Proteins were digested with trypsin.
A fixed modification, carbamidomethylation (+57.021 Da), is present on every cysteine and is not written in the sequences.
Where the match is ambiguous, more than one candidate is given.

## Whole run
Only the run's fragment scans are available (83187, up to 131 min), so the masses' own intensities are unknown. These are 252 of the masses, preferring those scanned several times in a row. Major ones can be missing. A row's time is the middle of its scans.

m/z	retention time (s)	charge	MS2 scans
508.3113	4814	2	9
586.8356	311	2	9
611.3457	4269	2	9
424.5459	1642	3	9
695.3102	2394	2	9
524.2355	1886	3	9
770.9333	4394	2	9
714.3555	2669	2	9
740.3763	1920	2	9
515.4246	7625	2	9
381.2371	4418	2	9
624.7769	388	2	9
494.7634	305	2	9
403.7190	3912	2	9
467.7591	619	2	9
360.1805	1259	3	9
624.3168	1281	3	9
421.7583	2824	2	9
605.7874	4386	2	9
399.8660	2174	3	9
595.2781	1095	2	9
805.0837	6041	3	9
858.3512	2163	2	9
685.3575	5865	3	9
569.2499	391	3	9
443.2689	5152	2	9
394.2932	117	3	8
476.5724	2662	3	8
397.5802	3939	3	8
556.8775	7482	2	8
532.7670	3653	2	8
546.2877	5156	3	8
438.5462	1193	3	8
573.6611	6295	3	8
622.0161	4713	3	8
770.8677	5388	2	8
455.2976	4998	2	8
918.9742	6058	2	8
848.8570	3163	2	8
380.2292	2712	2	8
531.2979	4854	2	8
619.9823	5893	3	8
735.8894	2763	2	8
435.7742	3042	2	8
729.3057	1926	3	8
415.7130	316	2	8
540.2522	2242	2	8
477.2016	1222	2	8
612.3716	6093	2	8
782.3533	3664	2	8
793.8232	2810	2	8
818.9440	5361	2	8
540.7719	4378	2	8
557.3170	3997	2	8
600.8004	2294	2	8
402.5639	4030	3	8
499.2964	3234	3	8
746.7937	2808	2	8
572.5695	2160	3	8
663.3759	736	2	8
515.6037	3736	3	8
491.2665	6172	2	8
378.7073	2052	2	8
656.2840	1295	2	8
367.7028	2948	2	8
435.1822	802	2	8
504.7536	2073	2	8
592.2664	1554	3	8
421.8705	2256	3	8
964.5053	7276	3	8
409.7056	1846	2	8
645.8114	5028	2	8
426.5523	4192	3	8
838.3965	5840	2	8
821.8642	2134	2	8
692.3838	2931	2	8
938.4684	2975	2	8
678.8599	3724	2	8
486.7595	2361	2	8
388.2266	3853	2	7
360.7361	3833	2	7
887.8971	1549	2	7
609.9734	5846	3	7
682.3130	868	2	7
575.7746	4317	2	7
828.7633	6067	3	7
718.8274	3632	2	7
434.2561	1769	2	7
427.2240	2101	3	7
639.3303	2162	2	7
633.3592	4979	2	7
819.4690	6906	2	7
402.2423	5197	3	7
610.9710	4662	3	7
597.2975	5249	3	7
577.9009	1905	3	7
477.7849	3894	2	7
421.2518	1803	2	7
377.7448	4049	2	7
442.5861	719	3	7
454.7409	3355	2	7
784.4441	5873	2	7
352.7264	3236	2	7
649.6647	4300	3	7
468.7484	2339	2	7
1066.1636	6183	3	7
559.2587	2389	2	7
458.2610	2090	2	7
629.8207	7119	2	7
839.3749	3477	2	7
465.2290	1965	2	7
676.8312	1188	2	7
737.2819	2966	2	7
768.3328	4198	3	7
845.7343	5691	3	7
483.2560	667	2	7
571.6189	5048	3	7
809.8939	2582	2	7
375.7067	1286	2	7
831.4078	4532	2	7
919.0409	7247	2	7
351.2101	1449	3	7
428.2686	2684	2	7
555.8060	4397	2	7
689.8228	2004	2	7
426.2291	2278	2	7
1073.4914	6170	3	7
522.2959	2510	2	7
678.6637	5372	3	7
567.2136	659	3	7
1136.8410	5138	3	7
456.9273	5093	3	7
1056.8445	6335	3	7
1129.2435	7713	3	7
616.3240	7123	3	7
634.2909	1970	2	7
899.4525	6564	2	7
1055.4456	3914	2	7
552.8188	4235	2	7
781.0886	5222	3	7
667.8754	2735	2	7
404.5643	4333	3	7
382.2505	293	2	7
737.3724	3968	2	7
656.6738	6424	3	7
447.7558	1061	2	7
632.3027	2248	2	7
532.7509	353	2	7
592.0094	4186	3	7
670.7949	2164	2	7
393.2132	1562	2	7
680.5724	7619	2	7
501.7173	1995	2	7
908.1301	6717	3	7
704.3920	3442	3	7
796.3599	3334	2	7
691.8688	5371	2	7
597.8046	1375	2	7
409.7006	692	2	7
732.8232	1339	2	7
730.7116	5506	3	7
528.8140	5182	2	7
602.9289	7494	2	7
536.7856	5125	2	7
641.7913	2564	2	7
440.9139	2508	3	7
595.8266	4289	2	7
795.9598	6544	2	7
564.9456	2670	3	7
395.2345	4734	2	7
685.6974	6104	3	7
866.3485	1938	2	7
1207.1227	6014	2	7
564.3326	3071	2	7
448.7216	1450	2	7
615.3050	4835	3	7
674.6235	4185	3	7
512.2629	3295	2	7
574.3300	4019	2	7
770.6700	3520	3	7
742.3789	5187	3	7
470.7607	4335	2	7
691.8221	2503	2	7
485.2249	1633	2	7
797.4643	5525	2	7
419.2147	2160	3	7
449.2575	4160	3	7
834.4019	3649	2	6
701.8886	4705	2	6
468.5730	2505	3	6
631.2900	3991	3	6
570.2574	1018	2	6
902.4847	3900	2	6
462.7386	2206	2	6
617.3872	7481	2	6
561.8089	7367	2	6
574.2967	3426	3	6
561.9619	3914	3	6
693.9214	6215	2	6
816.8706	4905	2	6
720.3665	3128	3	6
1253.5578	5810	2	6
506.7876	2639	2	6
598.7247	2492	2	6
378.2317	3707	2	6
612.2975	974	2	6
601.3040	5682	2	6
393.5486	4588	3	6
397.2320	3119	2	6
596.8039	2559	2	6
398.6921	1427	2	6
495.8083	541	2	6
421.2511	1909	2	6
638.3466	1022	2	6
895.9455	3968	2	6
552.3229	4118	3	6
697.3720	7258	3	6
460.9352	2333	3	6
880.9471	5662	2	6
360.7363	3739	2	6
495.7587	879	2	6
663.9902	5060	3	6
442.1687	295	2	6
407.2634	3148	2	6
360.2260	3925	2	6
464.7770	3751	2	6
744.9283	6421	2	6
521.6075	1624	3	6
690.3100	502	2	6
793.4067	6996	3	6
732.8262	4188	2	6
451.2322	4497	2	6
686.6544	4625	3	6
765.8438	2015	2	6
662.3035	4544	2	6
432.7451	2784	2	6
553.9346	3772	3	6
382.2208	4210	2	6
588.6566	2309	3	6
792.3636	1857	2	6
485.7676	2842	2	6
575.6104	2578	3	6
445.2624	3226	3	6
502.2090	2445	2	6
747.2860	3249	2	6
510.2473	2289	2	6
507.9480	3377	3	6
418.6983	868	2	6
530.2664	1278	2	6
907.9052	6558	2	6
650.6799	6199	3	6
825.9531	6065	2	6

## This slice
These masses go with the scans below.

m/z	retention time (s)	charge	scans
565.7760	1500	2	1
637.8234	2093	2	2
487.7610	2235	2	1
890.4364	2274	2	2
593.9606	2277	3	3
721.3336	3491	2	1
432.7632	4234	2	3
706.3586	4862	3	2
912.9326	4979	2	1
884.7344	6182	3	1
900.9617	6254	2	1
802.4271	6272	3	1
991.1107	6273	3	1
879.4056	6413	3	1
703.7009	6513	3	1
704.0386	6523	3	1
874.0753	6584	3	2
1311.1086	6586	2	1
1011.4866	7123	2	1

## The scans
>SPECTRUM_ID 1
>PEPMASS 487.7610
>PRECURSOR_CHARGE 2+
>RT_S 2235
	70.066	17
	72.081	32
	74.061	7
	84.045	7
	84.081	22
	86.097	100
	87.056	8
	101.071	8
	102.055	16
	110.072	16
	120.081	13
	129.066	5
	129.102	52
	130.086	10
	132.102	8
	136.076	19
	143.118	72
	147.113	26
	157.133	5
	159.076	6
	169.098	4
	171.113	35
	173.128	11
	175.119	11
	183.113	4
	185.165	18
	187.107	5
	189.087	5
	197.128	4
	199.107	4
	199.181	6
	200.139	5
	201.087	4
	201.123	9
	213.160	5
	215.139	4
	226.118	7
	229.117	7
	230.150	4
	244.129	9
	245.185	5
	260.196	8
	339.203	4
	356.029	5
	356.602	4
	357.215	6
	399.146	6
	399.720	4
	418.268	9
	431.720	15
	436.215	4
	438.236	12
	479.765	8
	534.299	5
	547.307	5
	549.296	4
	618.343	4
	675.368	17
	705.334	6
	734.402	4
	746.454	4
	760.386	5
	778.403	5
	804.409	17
Ions assigned: T immonium (74.061) | E-H2O immonium (84.045) | K-NH3 immonium (84.081) | L/I immonium (86.097) | E immonium (102.055) | y1-H2O (129.102) | y1-NH3 (130.086) | a2 (143.118) | y1 (147.113) | b2 (171.113) | y2 (260.196) | y4 (418.268) | y5 (547.307) | y6 (618.343) | y7 (675.368) | y8 (804.409)
Possible sequences:
1) GLEGAEGTLK - confident, 99%

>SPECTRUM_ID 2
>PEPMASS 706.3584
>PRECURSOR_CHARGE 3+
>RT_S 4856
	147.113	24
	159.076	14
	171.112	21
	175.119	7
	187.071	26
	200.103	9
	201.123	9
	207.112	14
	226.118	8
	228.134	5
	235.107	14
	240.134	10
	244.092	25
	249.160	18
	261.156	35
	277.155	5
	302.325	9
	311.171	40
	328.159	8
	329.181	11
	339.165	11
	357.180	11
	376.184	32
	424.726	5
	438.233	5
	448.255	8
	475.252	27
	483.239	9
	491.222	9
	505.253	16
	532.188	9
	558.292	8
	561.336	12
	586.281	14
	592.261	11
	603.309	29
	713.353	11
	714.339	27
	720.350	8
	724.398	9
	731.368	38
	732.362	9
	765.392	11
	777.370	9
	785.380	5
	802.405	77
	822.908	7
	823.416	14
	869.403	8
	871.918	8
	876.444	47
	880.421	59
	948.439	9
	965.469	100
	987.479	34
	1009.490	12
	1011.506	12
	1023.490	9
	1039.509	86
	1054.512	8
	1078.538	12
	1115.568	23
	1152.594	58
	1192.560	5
Ions assigned: y1 (147.113) | b2 (171.112) | int(AQ) (200.103) | int(YA-CO) (207.112) | int(QV) (228.134) | int(YA) (235.107) | int(YI-CO) (249.160) | y2 (261.156) | int(YI) (277.155) | int(AQQ) (328.159) | y6-H2O++ (357.180) | y3 (376.184) | int(YKGV) (448.255) | y4 (475.252) | y8++ (483.239) | int(YAQQ) (491.222) | y5-NH3 (586.281) | b5 (592.261) | y5 (603.309) | y6-H2O (713.353) | y6-NH3 (714.339) | b6 (720.350) | y6 (731.368) | b7 (777.370) | y7-NH3 (785.380) | y7 (802.405) | b8 (876.444) | y8-NH3 (948.439) | y8 (965.469) | b9 (1039.509) | b10 (1152.594)
Possible sequences:
1) GLEEYKGVYIYAQQVDNK - confident, 99%

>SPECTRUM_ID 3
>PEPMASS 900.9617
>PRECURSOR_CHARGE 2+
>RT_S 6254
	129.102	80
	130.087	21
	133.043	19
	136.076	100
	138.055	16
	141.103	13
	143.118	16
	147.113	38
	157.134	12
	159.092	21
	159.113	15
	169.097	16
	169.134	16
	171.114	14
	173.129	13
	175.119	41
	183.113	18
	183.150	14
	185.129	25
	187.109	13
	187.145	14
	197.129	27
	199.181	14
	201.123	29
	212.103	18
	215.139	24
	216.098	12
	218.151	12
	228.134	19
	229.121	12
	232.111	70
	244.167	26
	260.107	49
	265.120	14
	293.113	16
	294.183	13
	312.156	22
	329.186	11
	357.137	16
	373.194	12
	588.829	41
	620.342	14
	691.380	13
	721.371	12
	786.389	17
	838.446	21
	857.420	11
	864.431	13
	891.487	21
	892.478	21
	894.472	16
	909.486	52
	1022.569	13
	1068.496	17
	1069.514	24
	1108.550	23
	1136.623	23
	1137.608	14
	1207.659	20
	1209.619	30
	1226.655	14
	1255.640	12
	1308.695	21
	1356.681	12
Ions assigned: y1-H2O (129.102) | y1-NH3 (130.087) | Y immonium (136.076) | y1 (147.113) | a2 (173.129) | b2-H2O (183.113) | b2 (201.123) | y2 (244.167) | b3-H2O (312.156) | y6 (620.342) | y7 (691.380) | y8 (838.446) | y9-H2O (891.487) | y9 (909.486) | y10 (1022.569) | y11 (1136.623) | y12 (1207.659) | y13 (1308.695)
Possible sequences:
1) LSQ(deam)YTANIAFAGFTAPK - leaning, 80%
2) LSQYTANIAFAGFTAPK at M+1 - doubtful, 5%

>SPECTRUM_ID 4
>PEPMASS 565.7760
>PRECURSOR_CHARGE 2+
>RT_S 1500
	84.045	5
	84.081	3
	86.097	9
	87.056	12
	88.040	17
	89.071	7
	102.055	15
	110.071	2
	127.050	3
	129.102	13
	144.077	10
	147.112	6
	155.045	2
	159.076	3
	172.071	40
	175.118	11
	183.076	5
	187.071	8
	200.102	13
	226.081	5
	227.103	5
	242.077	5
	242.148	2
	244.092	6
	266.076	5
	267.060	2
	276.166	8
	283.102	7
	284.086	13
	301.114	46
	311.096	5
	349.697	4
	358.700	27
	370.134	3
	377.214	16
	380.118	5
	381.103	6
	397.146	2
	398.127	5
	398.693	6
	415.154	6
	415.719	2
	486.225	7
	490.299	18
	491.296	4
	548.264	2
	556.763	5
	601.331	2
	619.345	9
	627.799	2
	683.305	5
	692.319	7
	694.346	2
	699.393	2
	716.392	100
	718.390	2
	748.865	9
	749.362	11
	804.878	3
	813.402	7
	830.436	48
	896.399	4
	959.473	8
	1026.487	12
Ions assigned: E-H2O immonium (84.045) | L/I immonium (86.097) | a1 (87.056) | E immonium (102.055) | a2 (144.077) | b2-NH3 (155.045) | int(GE-CO) (159.076) | b2 (172.071) | y1 (175.118) | int(GE) (187.071) | int(EN-H2O) (226.081) | int(PE) (227.103) | int(EN) (244.092) | y2 (276.166) | b3-H2O (283.102) | b3-NH3 (284.086) | b3 (301.114) | y6-H2O++ (349.697) | y6++ (358.700) | y3 (377.214) | b4-H2O (397.146) | b4-NH3 (398.127) | b4 (415.154) | y7++ (415.719) | y4 (490.299) | p-H2O++ (556.763) | y5-H2O (601.331) | y5 (619.345) | y6 (716.392) | y7-NH3 (813.402) | y7 (830.436) | y8 (959.473)
Possible sequences:
1) NGENPELTTR - confident, 99%

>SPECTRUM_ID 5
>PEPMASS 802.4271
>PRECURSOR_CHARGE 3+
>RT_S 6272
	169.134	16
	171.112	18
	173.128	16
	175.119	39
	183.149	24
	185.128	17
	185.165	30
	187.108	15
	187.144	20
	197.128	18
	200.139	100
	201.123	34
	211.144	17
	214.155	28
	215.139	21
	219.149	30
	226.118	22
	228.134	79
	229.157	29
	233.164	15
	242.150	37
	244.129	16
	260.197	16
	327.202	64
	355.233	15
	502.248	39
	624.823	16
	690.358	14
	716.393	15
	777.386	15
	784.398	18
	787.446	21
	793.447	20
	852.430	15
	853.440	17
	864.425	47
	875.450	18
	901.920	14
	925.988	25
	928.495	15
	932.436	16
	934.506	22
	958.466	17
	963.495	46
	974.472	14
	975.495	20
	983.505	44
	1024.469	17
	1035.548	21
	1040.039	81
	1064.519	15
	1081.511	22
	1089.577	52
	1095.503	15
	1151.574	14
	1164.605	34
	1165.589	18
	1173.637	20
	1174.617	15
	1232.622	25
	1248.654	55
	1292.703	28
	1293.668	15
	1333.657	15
Ions assigned: y1 (175.119) | a2 (200.139) | b2 (228.134) | b3 (327.202) | y6 (716.393) | y7 (787.446) | y16++ (875.450) | y17++ (925.988) | y8 (934.506) | y18++ (983.505) | y9 (1035.548) | y19++ (1040.039) | y20++ (1089.577) | y10 (1164.605) | y11 (1292.703)
Possible sequences:
1) NLVLDTTGADIKETFANTVQVR - confident, 99%

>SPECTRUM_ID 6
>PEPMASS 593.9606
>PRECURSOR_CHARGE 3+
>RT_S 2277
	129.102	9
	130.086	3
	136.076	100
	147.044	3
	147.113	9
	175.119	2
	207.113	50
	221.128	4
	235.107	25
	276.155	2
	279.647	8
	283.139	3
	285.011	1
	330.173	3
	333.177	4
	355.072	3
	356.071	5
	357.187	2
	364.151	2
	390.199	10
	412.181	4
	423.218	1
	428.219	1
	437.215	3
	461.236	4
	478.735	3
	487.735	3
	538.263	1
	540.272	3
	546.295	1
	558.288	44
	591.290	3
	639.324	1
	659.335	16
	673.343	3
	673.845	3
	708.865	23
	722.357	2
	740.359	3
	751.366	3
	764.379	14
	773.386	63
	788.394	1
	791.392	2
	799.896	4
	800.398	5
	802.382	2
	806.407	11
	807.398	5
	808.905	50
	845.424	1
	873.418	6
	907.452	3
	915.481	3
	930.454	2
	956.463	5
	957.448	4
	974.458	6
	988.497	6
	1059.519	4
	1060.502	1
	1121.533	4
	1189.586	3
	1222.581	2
Ions assigned: y1-H2O (129.102) | y1-NH3 (130.086) | Y immonium (136.076) | y1 (147.113) | a2 (207.113) | b2 (235.107) | y2 (276.155) | y6++ (279.647) | int(PNA) (283.139) | y7++ (330.173) | y3 (333.177) | int(EAR) (357.187) | b3 (364.151) | y4 (390.199) | int(PAGGE) (412.181) | b8++ (437.215) | y5 (461.236) | b9-H2O++ (478.735) | b9++ (487.735) | y6-H2O (540.272) | y6 (558.288) | b5 (591.290) | y7 (659.335) | y13++ (673.343) | y13++ iso1 (673.845) | y14++ (708.865) | y15-H2O++ (764.379) | y15++ (773.386) | y8-H2O (788.394) | y16-H2O++ (799.896) | y16-NH3++ (800.398) | b7 (802.382) | y8 (806.407) | y16++ (808.905) | a8 (845.424) | b8 (873.418) | y9 (907.452) | b9-H2O (956.463) | b9-NH3 (957.448) | b10 (1121.533) | y12 (1189.586) | b11 (1222.581)
Possible sequences:
1) YAEARPNATFTPAGGEK - confident, 99%

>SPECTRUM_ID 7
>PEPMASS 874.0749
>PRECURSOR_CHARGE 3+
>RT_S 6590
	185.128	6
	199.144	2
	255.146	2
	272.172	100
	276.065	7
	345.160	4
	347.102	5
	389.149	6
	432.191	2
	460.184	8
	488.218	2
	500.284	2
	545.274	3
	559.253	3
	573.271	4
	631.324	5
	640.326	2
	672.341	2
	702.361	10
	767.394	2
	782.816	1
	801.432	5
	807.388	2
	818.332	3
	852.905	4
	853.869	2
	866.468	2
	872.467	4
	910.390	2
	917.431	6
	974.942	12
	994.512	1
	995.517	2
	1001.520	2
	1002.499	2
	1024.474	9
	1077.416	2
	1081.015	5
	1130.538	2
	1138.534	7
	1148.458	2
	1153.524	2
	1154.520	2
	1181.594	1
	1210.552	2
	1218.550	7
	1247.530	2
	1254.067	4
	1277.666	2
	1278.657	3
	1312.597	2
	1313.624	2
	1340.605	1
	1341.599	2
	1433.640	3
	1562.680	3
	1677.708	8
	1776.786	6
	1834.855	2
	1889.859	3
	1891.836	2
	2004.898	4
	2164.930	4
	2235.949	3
Ions assigned: b2 (185.128) | y2-NH3 (255.146) | y2 (272.172) | int(CD) (276.065) | b3 (345.160) | int(ACD) (347.102) | int(CDL) (389.149) | a4 (432.191) | b4 (460.184) | int(CDLV) (488.218) | y4 (500.284) | a5 (545.274) | b5 (573.271) | y5 (631.324) | b6 (672.341) | y6 (702.361) | y7 (801.432) | y15++ (852.905) | y8 (872.467) | b16++ (910.390) | y16++ (917.431) | y17++ (974.942) | y9 (1001.520) | y18++ (1024.474) | y19++ (1081.015) | y10 (1130.538) | y20++ (1138.534) | y21++ (1218.550) | y22++ (1254.067)
Possible sequences:
1) IACDLVDEGMRTEEEAVAMIDPR - confident, 99%

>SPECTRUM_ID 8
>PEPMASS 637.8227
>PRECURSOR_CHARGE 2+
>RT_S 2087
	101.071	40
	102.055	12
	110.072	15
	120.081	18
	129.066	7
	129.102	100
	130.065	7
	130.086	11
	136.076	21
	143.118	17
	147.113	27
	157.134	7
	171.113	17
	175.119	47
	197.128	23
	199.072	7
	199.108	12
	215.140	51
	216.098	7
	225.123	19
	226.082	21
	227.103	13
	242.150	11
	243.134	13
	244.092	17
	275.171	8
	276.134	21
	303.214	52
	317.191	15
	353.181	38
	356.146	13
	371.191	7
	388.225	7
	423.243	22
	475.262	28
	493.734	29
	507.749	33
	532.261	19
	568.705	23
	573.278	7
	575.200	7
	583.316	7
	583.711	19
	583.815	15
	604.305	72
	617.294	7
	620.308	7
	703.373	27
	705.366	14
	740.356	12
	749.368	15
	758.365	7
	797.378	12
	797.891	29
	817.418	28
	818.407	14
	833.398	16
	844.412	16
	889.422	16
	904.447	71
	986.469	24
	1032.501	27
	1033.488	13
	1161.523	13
Ions assigned: Q immonium (101.071) | a1 (102.055) | y1 (175.119) | a2 (215.140) | b2-H2O (225.123) | b2 (243.134) | y3 (317.191) | b3-H2O (353.181) | b3 (371.191) | y5 (475.262) | y10-H2O++ (507.749) | y6 (604.305) | y7 (703.373) | y8 (817.418) | y9 (904.447) | y10 (1032.501)
Possible sequences:
1) ELQSNVESAAAR - confident, 99%

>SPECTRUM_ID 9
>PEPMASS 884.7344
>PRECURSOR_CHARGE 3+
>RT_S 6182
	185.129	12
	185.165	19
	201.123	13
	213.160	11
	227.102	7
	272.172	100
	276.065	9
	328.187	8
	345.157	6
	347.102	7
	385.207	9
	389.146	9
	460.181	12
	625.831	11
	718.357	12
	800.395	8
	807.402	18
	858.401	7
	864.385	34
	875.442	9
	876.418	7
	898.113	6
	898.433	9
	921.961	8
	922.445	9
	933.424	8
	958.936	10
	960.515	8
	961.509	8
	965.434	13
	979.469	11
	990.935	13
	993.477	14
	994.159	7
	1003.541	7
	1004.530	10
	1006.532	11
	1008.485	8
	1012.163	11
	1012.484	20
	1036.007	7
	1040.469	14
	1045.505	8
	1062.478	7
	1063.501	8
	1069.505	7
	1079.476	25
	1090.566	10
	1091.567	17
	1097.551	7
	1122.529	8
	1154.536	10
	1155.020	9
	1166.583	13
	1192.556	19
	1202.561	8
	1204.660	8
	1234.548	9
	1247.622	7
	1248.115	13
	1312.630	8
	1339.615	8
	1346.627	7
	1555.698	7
Against scan 7, the neutral mass is about 31.98 Da heavier. Recurring here: scan 7's b2, b3, b4 and y2. Moved by the same mass, divided by the ion's charge: that scan's y16++ to 933.424, y17++ to 990.935, y18++ to 1040.469, y20++ to 1154.536, y21++ to 1234.548.
Ions assigned: b2 (185.129) | y2 (272.172) | int(DLV) (328.187) | b3 (345.157) | int(ACD) (347.102) | int(CDL) (389.146) | b4 (460.181) | y6 (718.357) | y7-NH3 (800.395) | y16++ (933.424) | y17-CH4SO++ (958.936) | y17++ (990.935) | y18++ (1040.469) | y20-CH4SO++ (1122.529) | y20++ (1154.536) | y21++ (1234.548) | y12-CH4SO (1312.630)
Possible sequences:
1) IACDLVDEGM(ox)RTEEEAVAM(ox)IDPR - fairly confident, 90%

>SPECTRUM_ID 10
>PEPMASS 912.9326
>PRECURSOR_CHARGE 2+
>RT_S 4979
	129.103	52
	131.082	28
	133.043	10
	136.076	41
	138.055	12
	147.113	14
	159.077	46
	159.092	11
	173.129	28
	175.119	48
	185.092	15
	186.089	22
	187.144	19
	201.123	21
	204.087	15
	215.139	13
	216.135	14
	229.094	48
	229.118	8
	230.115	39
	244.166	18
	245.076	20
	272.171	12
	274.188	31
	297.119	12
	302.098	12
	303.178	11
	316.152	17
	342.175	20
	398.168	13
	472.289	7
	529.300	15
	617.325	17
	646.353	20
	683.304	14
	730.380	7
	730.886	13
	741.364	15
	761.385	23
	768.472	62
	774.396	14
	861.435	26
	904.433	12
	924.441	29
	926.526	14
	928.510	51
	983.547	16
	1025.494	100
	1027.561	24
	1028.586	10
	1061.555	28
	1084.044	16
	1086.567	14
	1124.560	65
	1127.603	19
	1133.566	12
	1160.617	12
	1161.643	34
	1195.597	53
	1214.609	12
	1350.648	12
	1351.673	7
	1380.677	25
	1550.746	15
Ions assigned: Y immonium (136.076) | a2 (173.129) | y1 (175.119) | b2 (201.123) | int(DEG) (302.098) | y3 (303.178) | b3 (316.152) | y6 (646.353) | b7-H2O (683.304) | y7 (761.385) | y8 (924.441) | y9 (1025.494) | y10 (1124.560) | y11 (1195.597) | y13 (1380.677)
Possible sequences:
1) SLDEGQAVTYDLTEGAR - confident, 99%

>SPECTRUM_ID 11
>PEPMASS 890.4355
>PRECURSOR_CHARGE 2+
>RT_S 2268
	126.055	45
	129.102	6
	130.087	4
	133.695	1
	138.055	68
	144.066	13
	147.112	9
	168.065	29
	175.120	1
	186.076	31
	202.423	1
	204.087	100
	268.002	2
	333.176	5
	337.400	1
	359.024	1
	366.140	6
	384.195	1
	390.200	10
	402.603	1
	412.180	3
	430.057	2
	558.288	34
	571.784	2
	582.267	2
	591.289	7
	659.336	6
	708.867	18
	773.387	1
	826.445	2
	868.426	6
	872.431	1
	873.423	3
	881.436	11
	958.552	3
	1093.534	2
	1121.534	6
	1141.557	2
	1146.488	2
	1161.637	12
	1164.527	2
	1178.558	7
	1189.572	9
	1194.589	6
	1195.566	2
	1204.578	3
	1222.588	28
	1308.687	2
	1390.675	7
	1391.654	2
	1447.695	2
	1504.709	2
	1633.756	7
The same neutral mass as scan 6, at another charge and at about the same time. Shared peaks include scan 6's y1, y3, y4, y6, y7, y12, y14++ and y15++.
Ions assigned: y1-H2O (129.102) | y1-NH3 (130.087) | y1 (147.112) | y3 (333.176) | y4 (390.200) | int(PAGGE) (412.180) | y6 (558.288) | b5 (591.289) | y7 (659.336) | y14++ (708.867) | y15++ (773.387) | b8 (873.423) | p-H2O++ (881.436) | b10 (1121.534) | y12 (1189.572) | a11 (1194.589) | b11-H2O (1204.578) | b11 (1222.588) | b13 (1390.675) | b14 (1447.695) | b15 (1504.709) | b16 (1633.756)
Possible sequences:
1) YAEARPNATFTPAGGEK - confident, 99%

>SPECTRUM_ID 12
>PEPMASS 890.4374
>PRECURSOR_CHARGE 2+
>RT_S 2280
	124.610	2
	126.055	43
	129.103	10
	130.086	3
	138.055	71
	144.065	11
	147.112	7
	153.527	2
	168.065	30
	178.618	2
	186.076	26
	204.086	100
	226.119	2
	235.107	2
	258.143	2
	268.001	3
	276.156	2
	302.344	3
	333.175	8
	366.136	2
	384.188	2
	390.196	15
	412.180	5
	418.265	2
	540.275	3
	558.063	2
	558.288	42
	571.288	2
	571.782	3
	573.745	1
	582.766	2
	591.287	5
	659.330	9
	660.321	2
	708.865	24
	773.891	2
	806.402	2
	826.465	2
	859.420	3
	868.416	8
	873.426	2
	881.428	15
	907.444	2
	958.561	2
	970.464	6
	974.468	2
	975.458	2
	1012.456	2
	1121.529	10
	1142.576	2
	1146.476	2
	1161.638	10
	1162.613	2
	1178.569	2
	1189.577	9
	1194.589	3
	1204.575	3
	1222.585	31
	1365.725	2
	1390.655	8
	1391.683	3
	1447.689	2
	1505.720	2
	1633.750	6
Same neutral mass as scan 6, at another charge and at about the same time. Recurring here: scan 6's y3, y4, y6, y7, y8, y9, y12 and y14++.
Ions assigned: y1-H2O (129.103) | y1-NH3 (130.086) | y1 (147.112) | int(PAG) (226.119) | b2 (235.107) | y2-H2O (258.143) | y2 (276.156) | y3 (333.175) | int(PNAT) (384.188) | y4 (390.196) | int(PAGGE) (412.180) | y6-H2O (540.275) | y6 (558.288) | b5 (591.287) | y7 (659.330) | b12++ (660.321) | y14++ (708.865) | y8 (806.402) | b8 (873.426) | p-H2O++ (881.428) | y9 (907.444) | b9 (974.468) | b10 (1121.529) | y12 (1189.577) | a11 (1194.589) | b11-H2O (1204.575) | b11 (1222.585) | b13 (1390.655) | b14 (1447.689) | b16 (1633.750)
Possible sequences:
1) YAEARPNATFTPAGGEK - confident, 99%

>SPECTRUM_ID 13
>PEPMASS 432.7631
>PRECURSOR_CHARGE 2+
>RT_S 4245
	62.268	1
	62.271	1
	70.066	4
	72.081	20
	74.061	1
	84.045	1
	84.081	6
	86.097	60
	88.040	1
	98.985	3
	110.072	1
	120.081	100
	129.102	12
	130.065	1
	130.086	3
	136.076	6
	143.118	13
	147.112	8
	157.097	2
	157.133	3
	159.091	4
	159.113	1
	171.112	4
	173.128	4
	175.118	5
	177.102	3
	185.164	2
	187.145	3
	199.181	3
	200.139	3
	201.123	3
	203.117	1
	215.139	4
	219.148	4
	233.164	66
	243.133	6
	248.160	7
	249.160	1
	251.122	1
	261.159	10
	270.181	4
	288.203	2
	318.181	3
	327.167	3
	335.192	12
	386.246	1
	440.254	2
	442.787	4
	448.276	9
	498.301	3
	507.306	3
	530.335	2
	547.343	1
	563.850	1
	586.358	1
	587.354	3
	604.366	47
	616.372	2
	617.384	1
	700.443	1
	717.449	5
Ions assigned: V immonium (72.081) | T immonium (74.061) | K-NH3 immonium (84.081) | L/I immonium (86.097) | F immonium (120.081) | y1-H2O (129.102) | y1-NH3 (130.086) | int(LG-CO) (143.118) | y1 (147.112) | int(GV) (157.097) | int(LG) (171.112) | int(LS-CO) (173.128) | int(LS) (201.123) | a2 (233.164) | y2 (248.160) | b2 (261.159) | int(LGV) (270.181) | b3 (318.181) | y3 (335.192) | y4 (448.276) | b5 (530.335) | y5 (547.343) | y6-H2O (586.358) | y6 (604.366) | y7 (717.449)
Possible sequences:
1) FLGVLSTK - confident, 99%

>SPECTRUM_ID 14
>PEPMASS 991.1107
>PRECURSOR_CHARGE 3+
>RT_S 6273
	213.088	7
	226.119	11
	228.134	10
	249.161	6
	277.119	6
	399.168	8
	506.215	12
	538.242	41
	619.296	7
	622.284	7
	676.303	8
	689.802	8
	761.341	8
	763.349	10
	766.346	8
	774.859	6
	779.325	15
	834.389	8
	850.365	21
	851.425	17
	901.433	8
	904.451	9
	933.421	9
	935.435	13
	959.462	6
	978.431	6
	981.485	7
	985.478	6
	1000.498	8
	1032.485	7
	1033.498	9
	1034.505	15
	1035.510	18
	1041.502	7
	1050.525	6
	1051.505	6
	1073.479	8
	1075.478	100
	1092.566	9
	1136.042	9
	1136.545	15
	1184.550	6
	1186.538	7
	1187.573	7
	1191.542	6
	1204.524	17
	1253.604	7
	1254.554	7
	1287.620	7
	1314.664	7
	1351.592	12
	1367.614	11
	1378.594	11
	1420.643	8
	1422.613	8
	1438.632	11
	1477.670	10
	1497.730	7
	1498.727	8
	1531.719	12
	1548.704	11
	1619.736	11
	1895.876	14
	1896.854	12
Ions assigned: int(PQ) (226.119) | int(IN) (228.134) | int(FE) (277.119) | y4 (506.215) | y9++ (538.242) | y5 (619.296) | y11++ (676.303) | b12++ (689.802) | b14++ (774.859) | y6 (779.325) | y7 (850.365) | y8 (978.431) | y9 (1075.478) | y10 (1204.524) | y11 (1351.592) | b12 (1378.594) | y12 (1422.613) | b13 (1477.670) | b14 (1548.704) | b15 (1619.736) | b17 (1895.876)
Possible sequences:
1) TSSSILCFTHDEVAAFEPQACINCGR at M+1 - fairly confident, 90%

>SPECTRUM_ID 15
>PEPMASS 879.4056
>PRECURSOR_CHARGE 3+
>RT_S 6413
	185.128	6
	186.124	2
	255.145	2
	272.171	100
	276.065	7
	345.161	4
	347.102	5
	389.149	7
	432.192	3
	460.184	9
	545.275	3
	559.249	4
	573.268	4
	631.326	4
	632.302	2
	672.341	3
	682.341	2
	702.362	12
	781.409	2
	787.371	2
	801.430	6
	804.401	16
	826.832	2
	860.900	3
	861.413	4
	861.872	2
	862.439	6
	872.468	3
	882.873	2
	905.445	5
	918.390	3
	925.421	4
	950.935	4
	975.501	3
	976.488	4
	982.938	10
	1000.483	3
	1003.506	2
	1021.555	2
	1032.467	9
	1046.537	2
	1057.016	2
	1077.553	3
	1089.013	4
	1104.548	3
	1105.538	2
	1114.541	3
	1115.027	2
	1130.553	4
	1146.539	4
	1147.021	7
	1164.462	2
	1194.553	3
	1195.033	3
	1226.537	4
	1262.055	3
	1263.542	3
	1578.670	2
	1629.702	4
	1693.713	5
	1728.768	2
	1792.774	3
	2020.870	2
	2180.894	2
Relative to scan 9, this peptide measures about 15.99 Da lighter. Shared peaks include scan 9's b2, b3, b4 and y2. Shifted by that mass, divided by the ion's charge: scan 9's y6 to 702.362, y16++ to 925.421, y17++ to 982.938, y18++ to 1032.467, y20++ to 1146.539.
Ions assigned: b2 (185.128) | y2-NH3 (255.145) | y2 (272.171) | int(CD) (276.065) | b3 (345.161) | int(ACD) (347.102) | int(CDL) (389.149) | a4 (432.192) | b4 (460.184) | a5 (545.275) | b5 (573.268) | y5 (631.326) | b6 (672.341) | y6 (702.362) | b7 (787.371) | y7 (801.430) | y15++ (860.900) | y8 (872.468) | b15++ (882.873) | b16++ (918.390) | y16++ (925.421) | y17-CH4SO++ (950.935) | y17++ (982.938) | y18++ (1032.467) | y19-CH4SO++ (1057.016) | y19++ (1089.013) | y10 (1130.553) | y20++ (1146.539) | y21++ (1226.537) | y22++ (1262.055)
Possible sequences:
1) IACDLVDEGM(ox)RTEEEAVAMIDPR - confident, 99%

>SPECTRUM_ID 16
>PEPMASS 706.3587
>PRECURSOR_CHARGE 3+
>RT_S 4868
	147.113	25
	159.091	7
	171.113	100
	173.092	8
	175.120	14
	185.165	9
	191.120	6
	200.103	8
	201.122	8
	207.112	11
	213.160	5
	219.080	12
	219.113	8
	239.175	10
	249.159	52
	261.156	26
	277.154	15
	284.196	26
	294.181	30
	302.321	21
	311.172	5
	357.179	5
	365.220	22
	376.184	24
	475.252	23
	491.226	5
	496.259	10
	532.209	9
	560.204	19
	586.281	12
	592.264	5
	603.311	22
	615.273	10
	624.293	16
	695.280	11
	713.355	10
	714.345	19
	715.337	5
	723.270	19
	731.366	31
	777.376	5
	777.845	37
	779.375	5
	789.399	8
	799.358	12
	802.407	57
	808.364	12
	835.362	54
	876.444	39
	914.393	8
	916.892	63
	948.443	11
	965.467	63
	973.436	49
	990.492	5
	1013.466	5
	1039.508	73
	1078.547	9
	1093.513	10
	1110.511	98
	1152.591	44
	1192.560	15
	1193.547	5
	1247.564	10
The same precursor as scan 2 and at about the same time. The peaks in common include that scan's y1, y2, y3, y4, y5, y6, y7 and y8.
Ions assigned: y1 (147.113) | b2 (171.113) | int(AQ) (200.103) | int(YI-CO) (249.159) | y2 (261.156) | int(YI) (277.154) | y6-H2O++ (357.179) | y3 (376.184) | y4 (475.252) | int(YAQQ) (491.226) | y5-NH3 (586.281) | b5 (592.264) | y5 (603.311) | y6-H2O (713.355) | y6-NH3 (714.345) | y6 (731.366) | b7 (777.376) | y7 (802.407) | b8 (876.444) | y8-NH3 (948.443) | y8 (965.467) | b9 (1039.508) | y9 (1078.547) | b10 (1152.591)
Possible sequences:
1) GLEEYKGVYIYAQQVDNK - confident, 99%

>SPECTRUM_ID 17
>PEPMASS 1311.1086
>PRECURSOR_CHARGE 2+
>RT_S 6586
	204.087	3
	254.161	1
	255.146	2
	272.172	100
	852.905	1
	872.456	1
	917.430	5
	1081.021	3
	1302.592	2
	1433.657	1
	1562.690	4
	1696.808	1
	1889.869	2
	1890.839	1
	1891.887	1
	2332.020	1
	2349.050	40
Ions assigned: y2-H2O (254.161) | y2-NH3 (255.146) | y2 (272.172) | y15++ (852.905) | y8 (872.456) | y16++ (917.430) | y19++ (1081.021) | b21-NH3 (2332.020) | b21 (2349.050)
Possible sequences:
1) IACDLVDEGMRTEEEAVAMIDPR at M+1 - tentative, 60%

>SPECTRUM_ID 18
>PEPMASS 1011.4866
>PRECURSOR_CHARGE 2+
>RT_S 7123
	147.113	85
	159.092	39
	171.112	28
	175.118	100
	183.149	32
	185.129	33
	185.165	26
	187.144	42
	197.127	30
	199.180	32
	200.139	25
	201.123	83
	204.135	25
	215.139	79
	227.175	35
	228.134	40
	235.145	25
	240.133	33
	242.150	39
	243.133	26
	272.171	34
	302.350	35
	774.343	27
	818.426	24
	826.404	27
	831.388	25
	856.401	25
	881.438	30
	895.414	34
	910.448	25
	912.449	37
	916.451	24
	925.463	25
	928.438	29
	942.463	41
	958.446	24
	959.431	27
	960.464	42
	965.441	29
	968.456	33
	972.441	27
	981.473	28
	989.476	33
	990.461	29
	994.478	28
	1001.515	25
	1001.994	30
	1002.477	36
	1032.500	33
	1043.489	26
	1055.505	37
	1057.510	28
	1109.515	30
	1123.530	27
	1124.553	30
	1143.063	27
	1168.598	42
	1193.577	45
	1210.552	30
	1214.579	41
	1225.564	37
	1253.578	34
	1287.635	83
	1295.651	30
Ions assigned: no assignments
Possible sequences: unassigned

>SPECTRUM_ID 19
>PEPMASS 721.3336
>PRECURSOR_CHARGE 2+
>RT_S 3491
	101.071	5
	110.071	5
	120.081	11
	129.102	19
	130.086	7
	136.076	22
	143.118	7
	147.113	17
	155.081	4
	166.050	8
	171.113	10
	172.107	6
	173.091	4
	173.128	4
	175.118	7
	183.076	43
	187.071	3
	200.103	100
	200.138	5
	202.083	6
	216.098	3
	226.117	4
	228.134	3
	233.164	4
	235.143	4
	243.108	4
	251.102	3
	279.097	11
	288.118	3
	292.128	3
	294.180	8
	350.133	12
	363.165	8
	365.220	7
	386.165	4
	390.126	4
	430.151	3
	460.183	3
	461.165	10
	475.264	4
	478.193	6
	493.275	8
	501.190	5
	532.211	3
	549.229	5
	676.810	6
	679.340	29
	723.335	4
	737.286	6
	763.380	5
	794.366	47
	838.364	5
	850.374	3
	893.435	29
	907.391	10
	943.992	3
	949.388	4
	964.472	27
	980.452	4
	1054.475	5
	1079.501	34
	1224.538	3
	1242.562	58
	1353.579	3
Ions assigned: Q immonium (101.071) | F immonium (120.081) | y1-H2O (129.102) | y1-NH3 (130.086) | Y immonium (136.076) | int(AV-CO) (143.118) | y1 (147.113) | int(AV) (171.113) | a2 (172.107) | b2-NH3 (183.076) | int(DA) (187.071) | b2 (200.103) | int(YD-CO) (251.102) | int(YD) (279.097) | int(QY) (292.128) | y2 (294.180) | int(YDA) (350.133) | b3 (363.165) | y3 (365.220) | int(GEQA) (386.165) | b4-H2O (460.183) | b4-NH3 (461.165) | y4-H2O (475.264) | b4 (478.193) | y4 (493.275) | b5 (549.229) | y12-H2O++ (676.810) | y6 (679.340) | y7 (794.366) | y8 (893.435) | b9 (949.388) | y9 (964.472) | y10 (1079.501) | y11 (1242.562)
Possible sequences:
1) AQYDAVDGEQAFK - confident, 99%

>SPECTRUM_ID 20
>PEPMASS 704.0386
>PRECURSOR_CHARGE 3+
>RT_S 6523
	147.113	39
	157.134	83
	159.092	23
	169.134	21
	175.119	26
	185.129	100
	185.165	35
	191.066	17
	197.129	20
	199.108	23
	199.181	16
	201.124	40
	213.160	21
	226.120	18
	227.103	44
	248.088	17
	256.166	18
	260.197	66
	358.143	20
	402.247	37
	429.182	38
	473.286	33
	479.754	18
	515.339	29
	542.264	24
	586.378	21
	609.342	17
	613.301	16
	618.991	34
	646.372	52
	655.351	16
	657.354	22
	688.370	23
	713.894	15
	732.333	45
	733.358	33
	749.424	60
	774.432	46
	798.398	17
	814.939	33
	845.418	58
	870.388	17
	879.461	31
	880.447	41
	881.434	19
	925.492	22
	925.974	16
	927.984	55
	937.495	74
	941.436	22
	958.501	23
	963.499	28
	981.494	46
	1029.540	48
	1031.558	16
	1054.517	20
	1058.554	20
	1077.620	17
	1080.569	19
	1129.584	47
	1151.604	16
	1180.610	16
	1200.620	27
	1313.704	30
Ions assigned: y1 (147.113) | b8++ (479.754) | b6 (732.333) | b7 (845.418) | y7 (880.447) | b8 (958.501) | y8 (981.494) | b9 (1029.540) | y9 (1080.569) | y10 (1151.604)
Possible sequences:
1) YRPEADILAVTFDELTQK at M+1 - fairly confident, 90%

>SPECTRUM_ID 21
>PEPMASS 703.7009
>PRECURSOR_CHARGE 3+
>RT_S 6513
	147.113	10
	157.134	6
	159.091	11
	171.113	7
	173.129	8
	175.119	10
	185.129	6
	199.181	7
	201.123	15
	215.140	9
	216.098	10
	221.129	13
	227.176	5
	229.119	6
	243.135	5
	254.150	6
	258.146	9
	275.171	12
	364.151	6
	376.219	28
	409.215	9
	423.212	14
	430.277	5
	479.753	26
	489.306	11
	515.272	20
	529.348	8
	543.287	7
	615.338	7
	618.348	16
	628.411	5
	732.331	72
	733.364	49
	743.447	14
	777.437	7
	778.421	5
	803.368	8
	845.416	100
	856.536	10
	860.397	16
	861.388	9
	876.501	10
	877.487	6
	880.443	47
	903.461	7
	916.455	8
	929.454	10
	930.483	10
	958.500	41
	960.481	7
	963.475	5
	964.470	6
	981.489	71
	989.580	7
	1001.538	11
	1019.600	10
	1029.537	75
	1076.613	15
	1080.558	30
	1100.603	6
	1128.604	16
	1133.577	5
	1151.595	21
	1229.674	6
Ions assigned: y1 (147.113) | int(LA-CO) (157.134) | int(AV) (171.113) | int(VT-CO) (173.129) | int(LA) (185.129) | int(IL-CO) (199.181) | int(VT) (201.123) | int(LT) (215.140) | int(IL) (227.176) | int(DI) (229.119) | int(EL) (243.135) | y2-NH3 (258.146) | y2 (275.171) | int(TFD) (364.151) | y3 (376.219) | b7++ (423.212) | b8++ (479.753) | y4 (489.306) | b9++ (515.272) | y5 (618.348) | b6 (732.331) | b7 (845.416) | y7 (880.443) | b8 (958.500) | y8-H2O (963.475) | y8-NH3 (964.470) | y8 (981.489) | a9 (1001.538) | b9 (1029.537) | y9 (1080.558) | b10 (1128.604) | y10-H2O (1133.577) | y10 (1151.595)
Possible sequences:
1) YRPEADILAVTFDELTQK - confident, 99%

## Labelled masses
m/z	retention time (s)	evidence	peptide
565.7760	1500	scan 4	NGENPELTTR
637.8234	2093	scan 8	ELQSNVESAAAR
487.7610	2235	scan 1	GLEGAEGTLK
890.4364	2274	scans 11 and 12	YAEARPNATFTPAGGEK
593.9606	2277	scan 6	YAEARPNATFTPAGGEK
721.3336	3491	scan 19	AQYDAVDGEQAFK
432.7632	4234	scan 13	FLGVLSTK
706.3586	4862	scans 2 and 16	GLEEYKGVYIYAQQVDNK
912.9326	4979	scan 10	SLDEGQAVTYDLTEGAR
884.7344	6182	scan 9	IACDLVDEGM(ox)RTEEEAVAM(ox)IDPR
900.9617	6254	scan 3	LSQ(deam)YTANIAFAGFTAPK (uncertain)
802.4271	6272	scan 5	NLVLDTTGADIKETFANTVQVR
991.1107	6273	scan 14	TSSSILCFTHDEVAAFEPQACINCGR at M+1
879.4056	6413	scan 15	IACDLVDEGM(ox)RTEEEAVAMIDPR
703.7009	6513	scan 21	YRPEADILAVTFDELTQK
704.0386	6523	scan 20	YRPEADILAVTFDELTQK at M+1
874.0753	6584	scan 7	IACDLVDEGMRTEEEAVAMIDPR
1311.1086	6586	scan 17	IACDLVDEGMRTEEEAVAMIDPR at M+1 (uncertain)
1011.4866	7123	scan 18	not assigned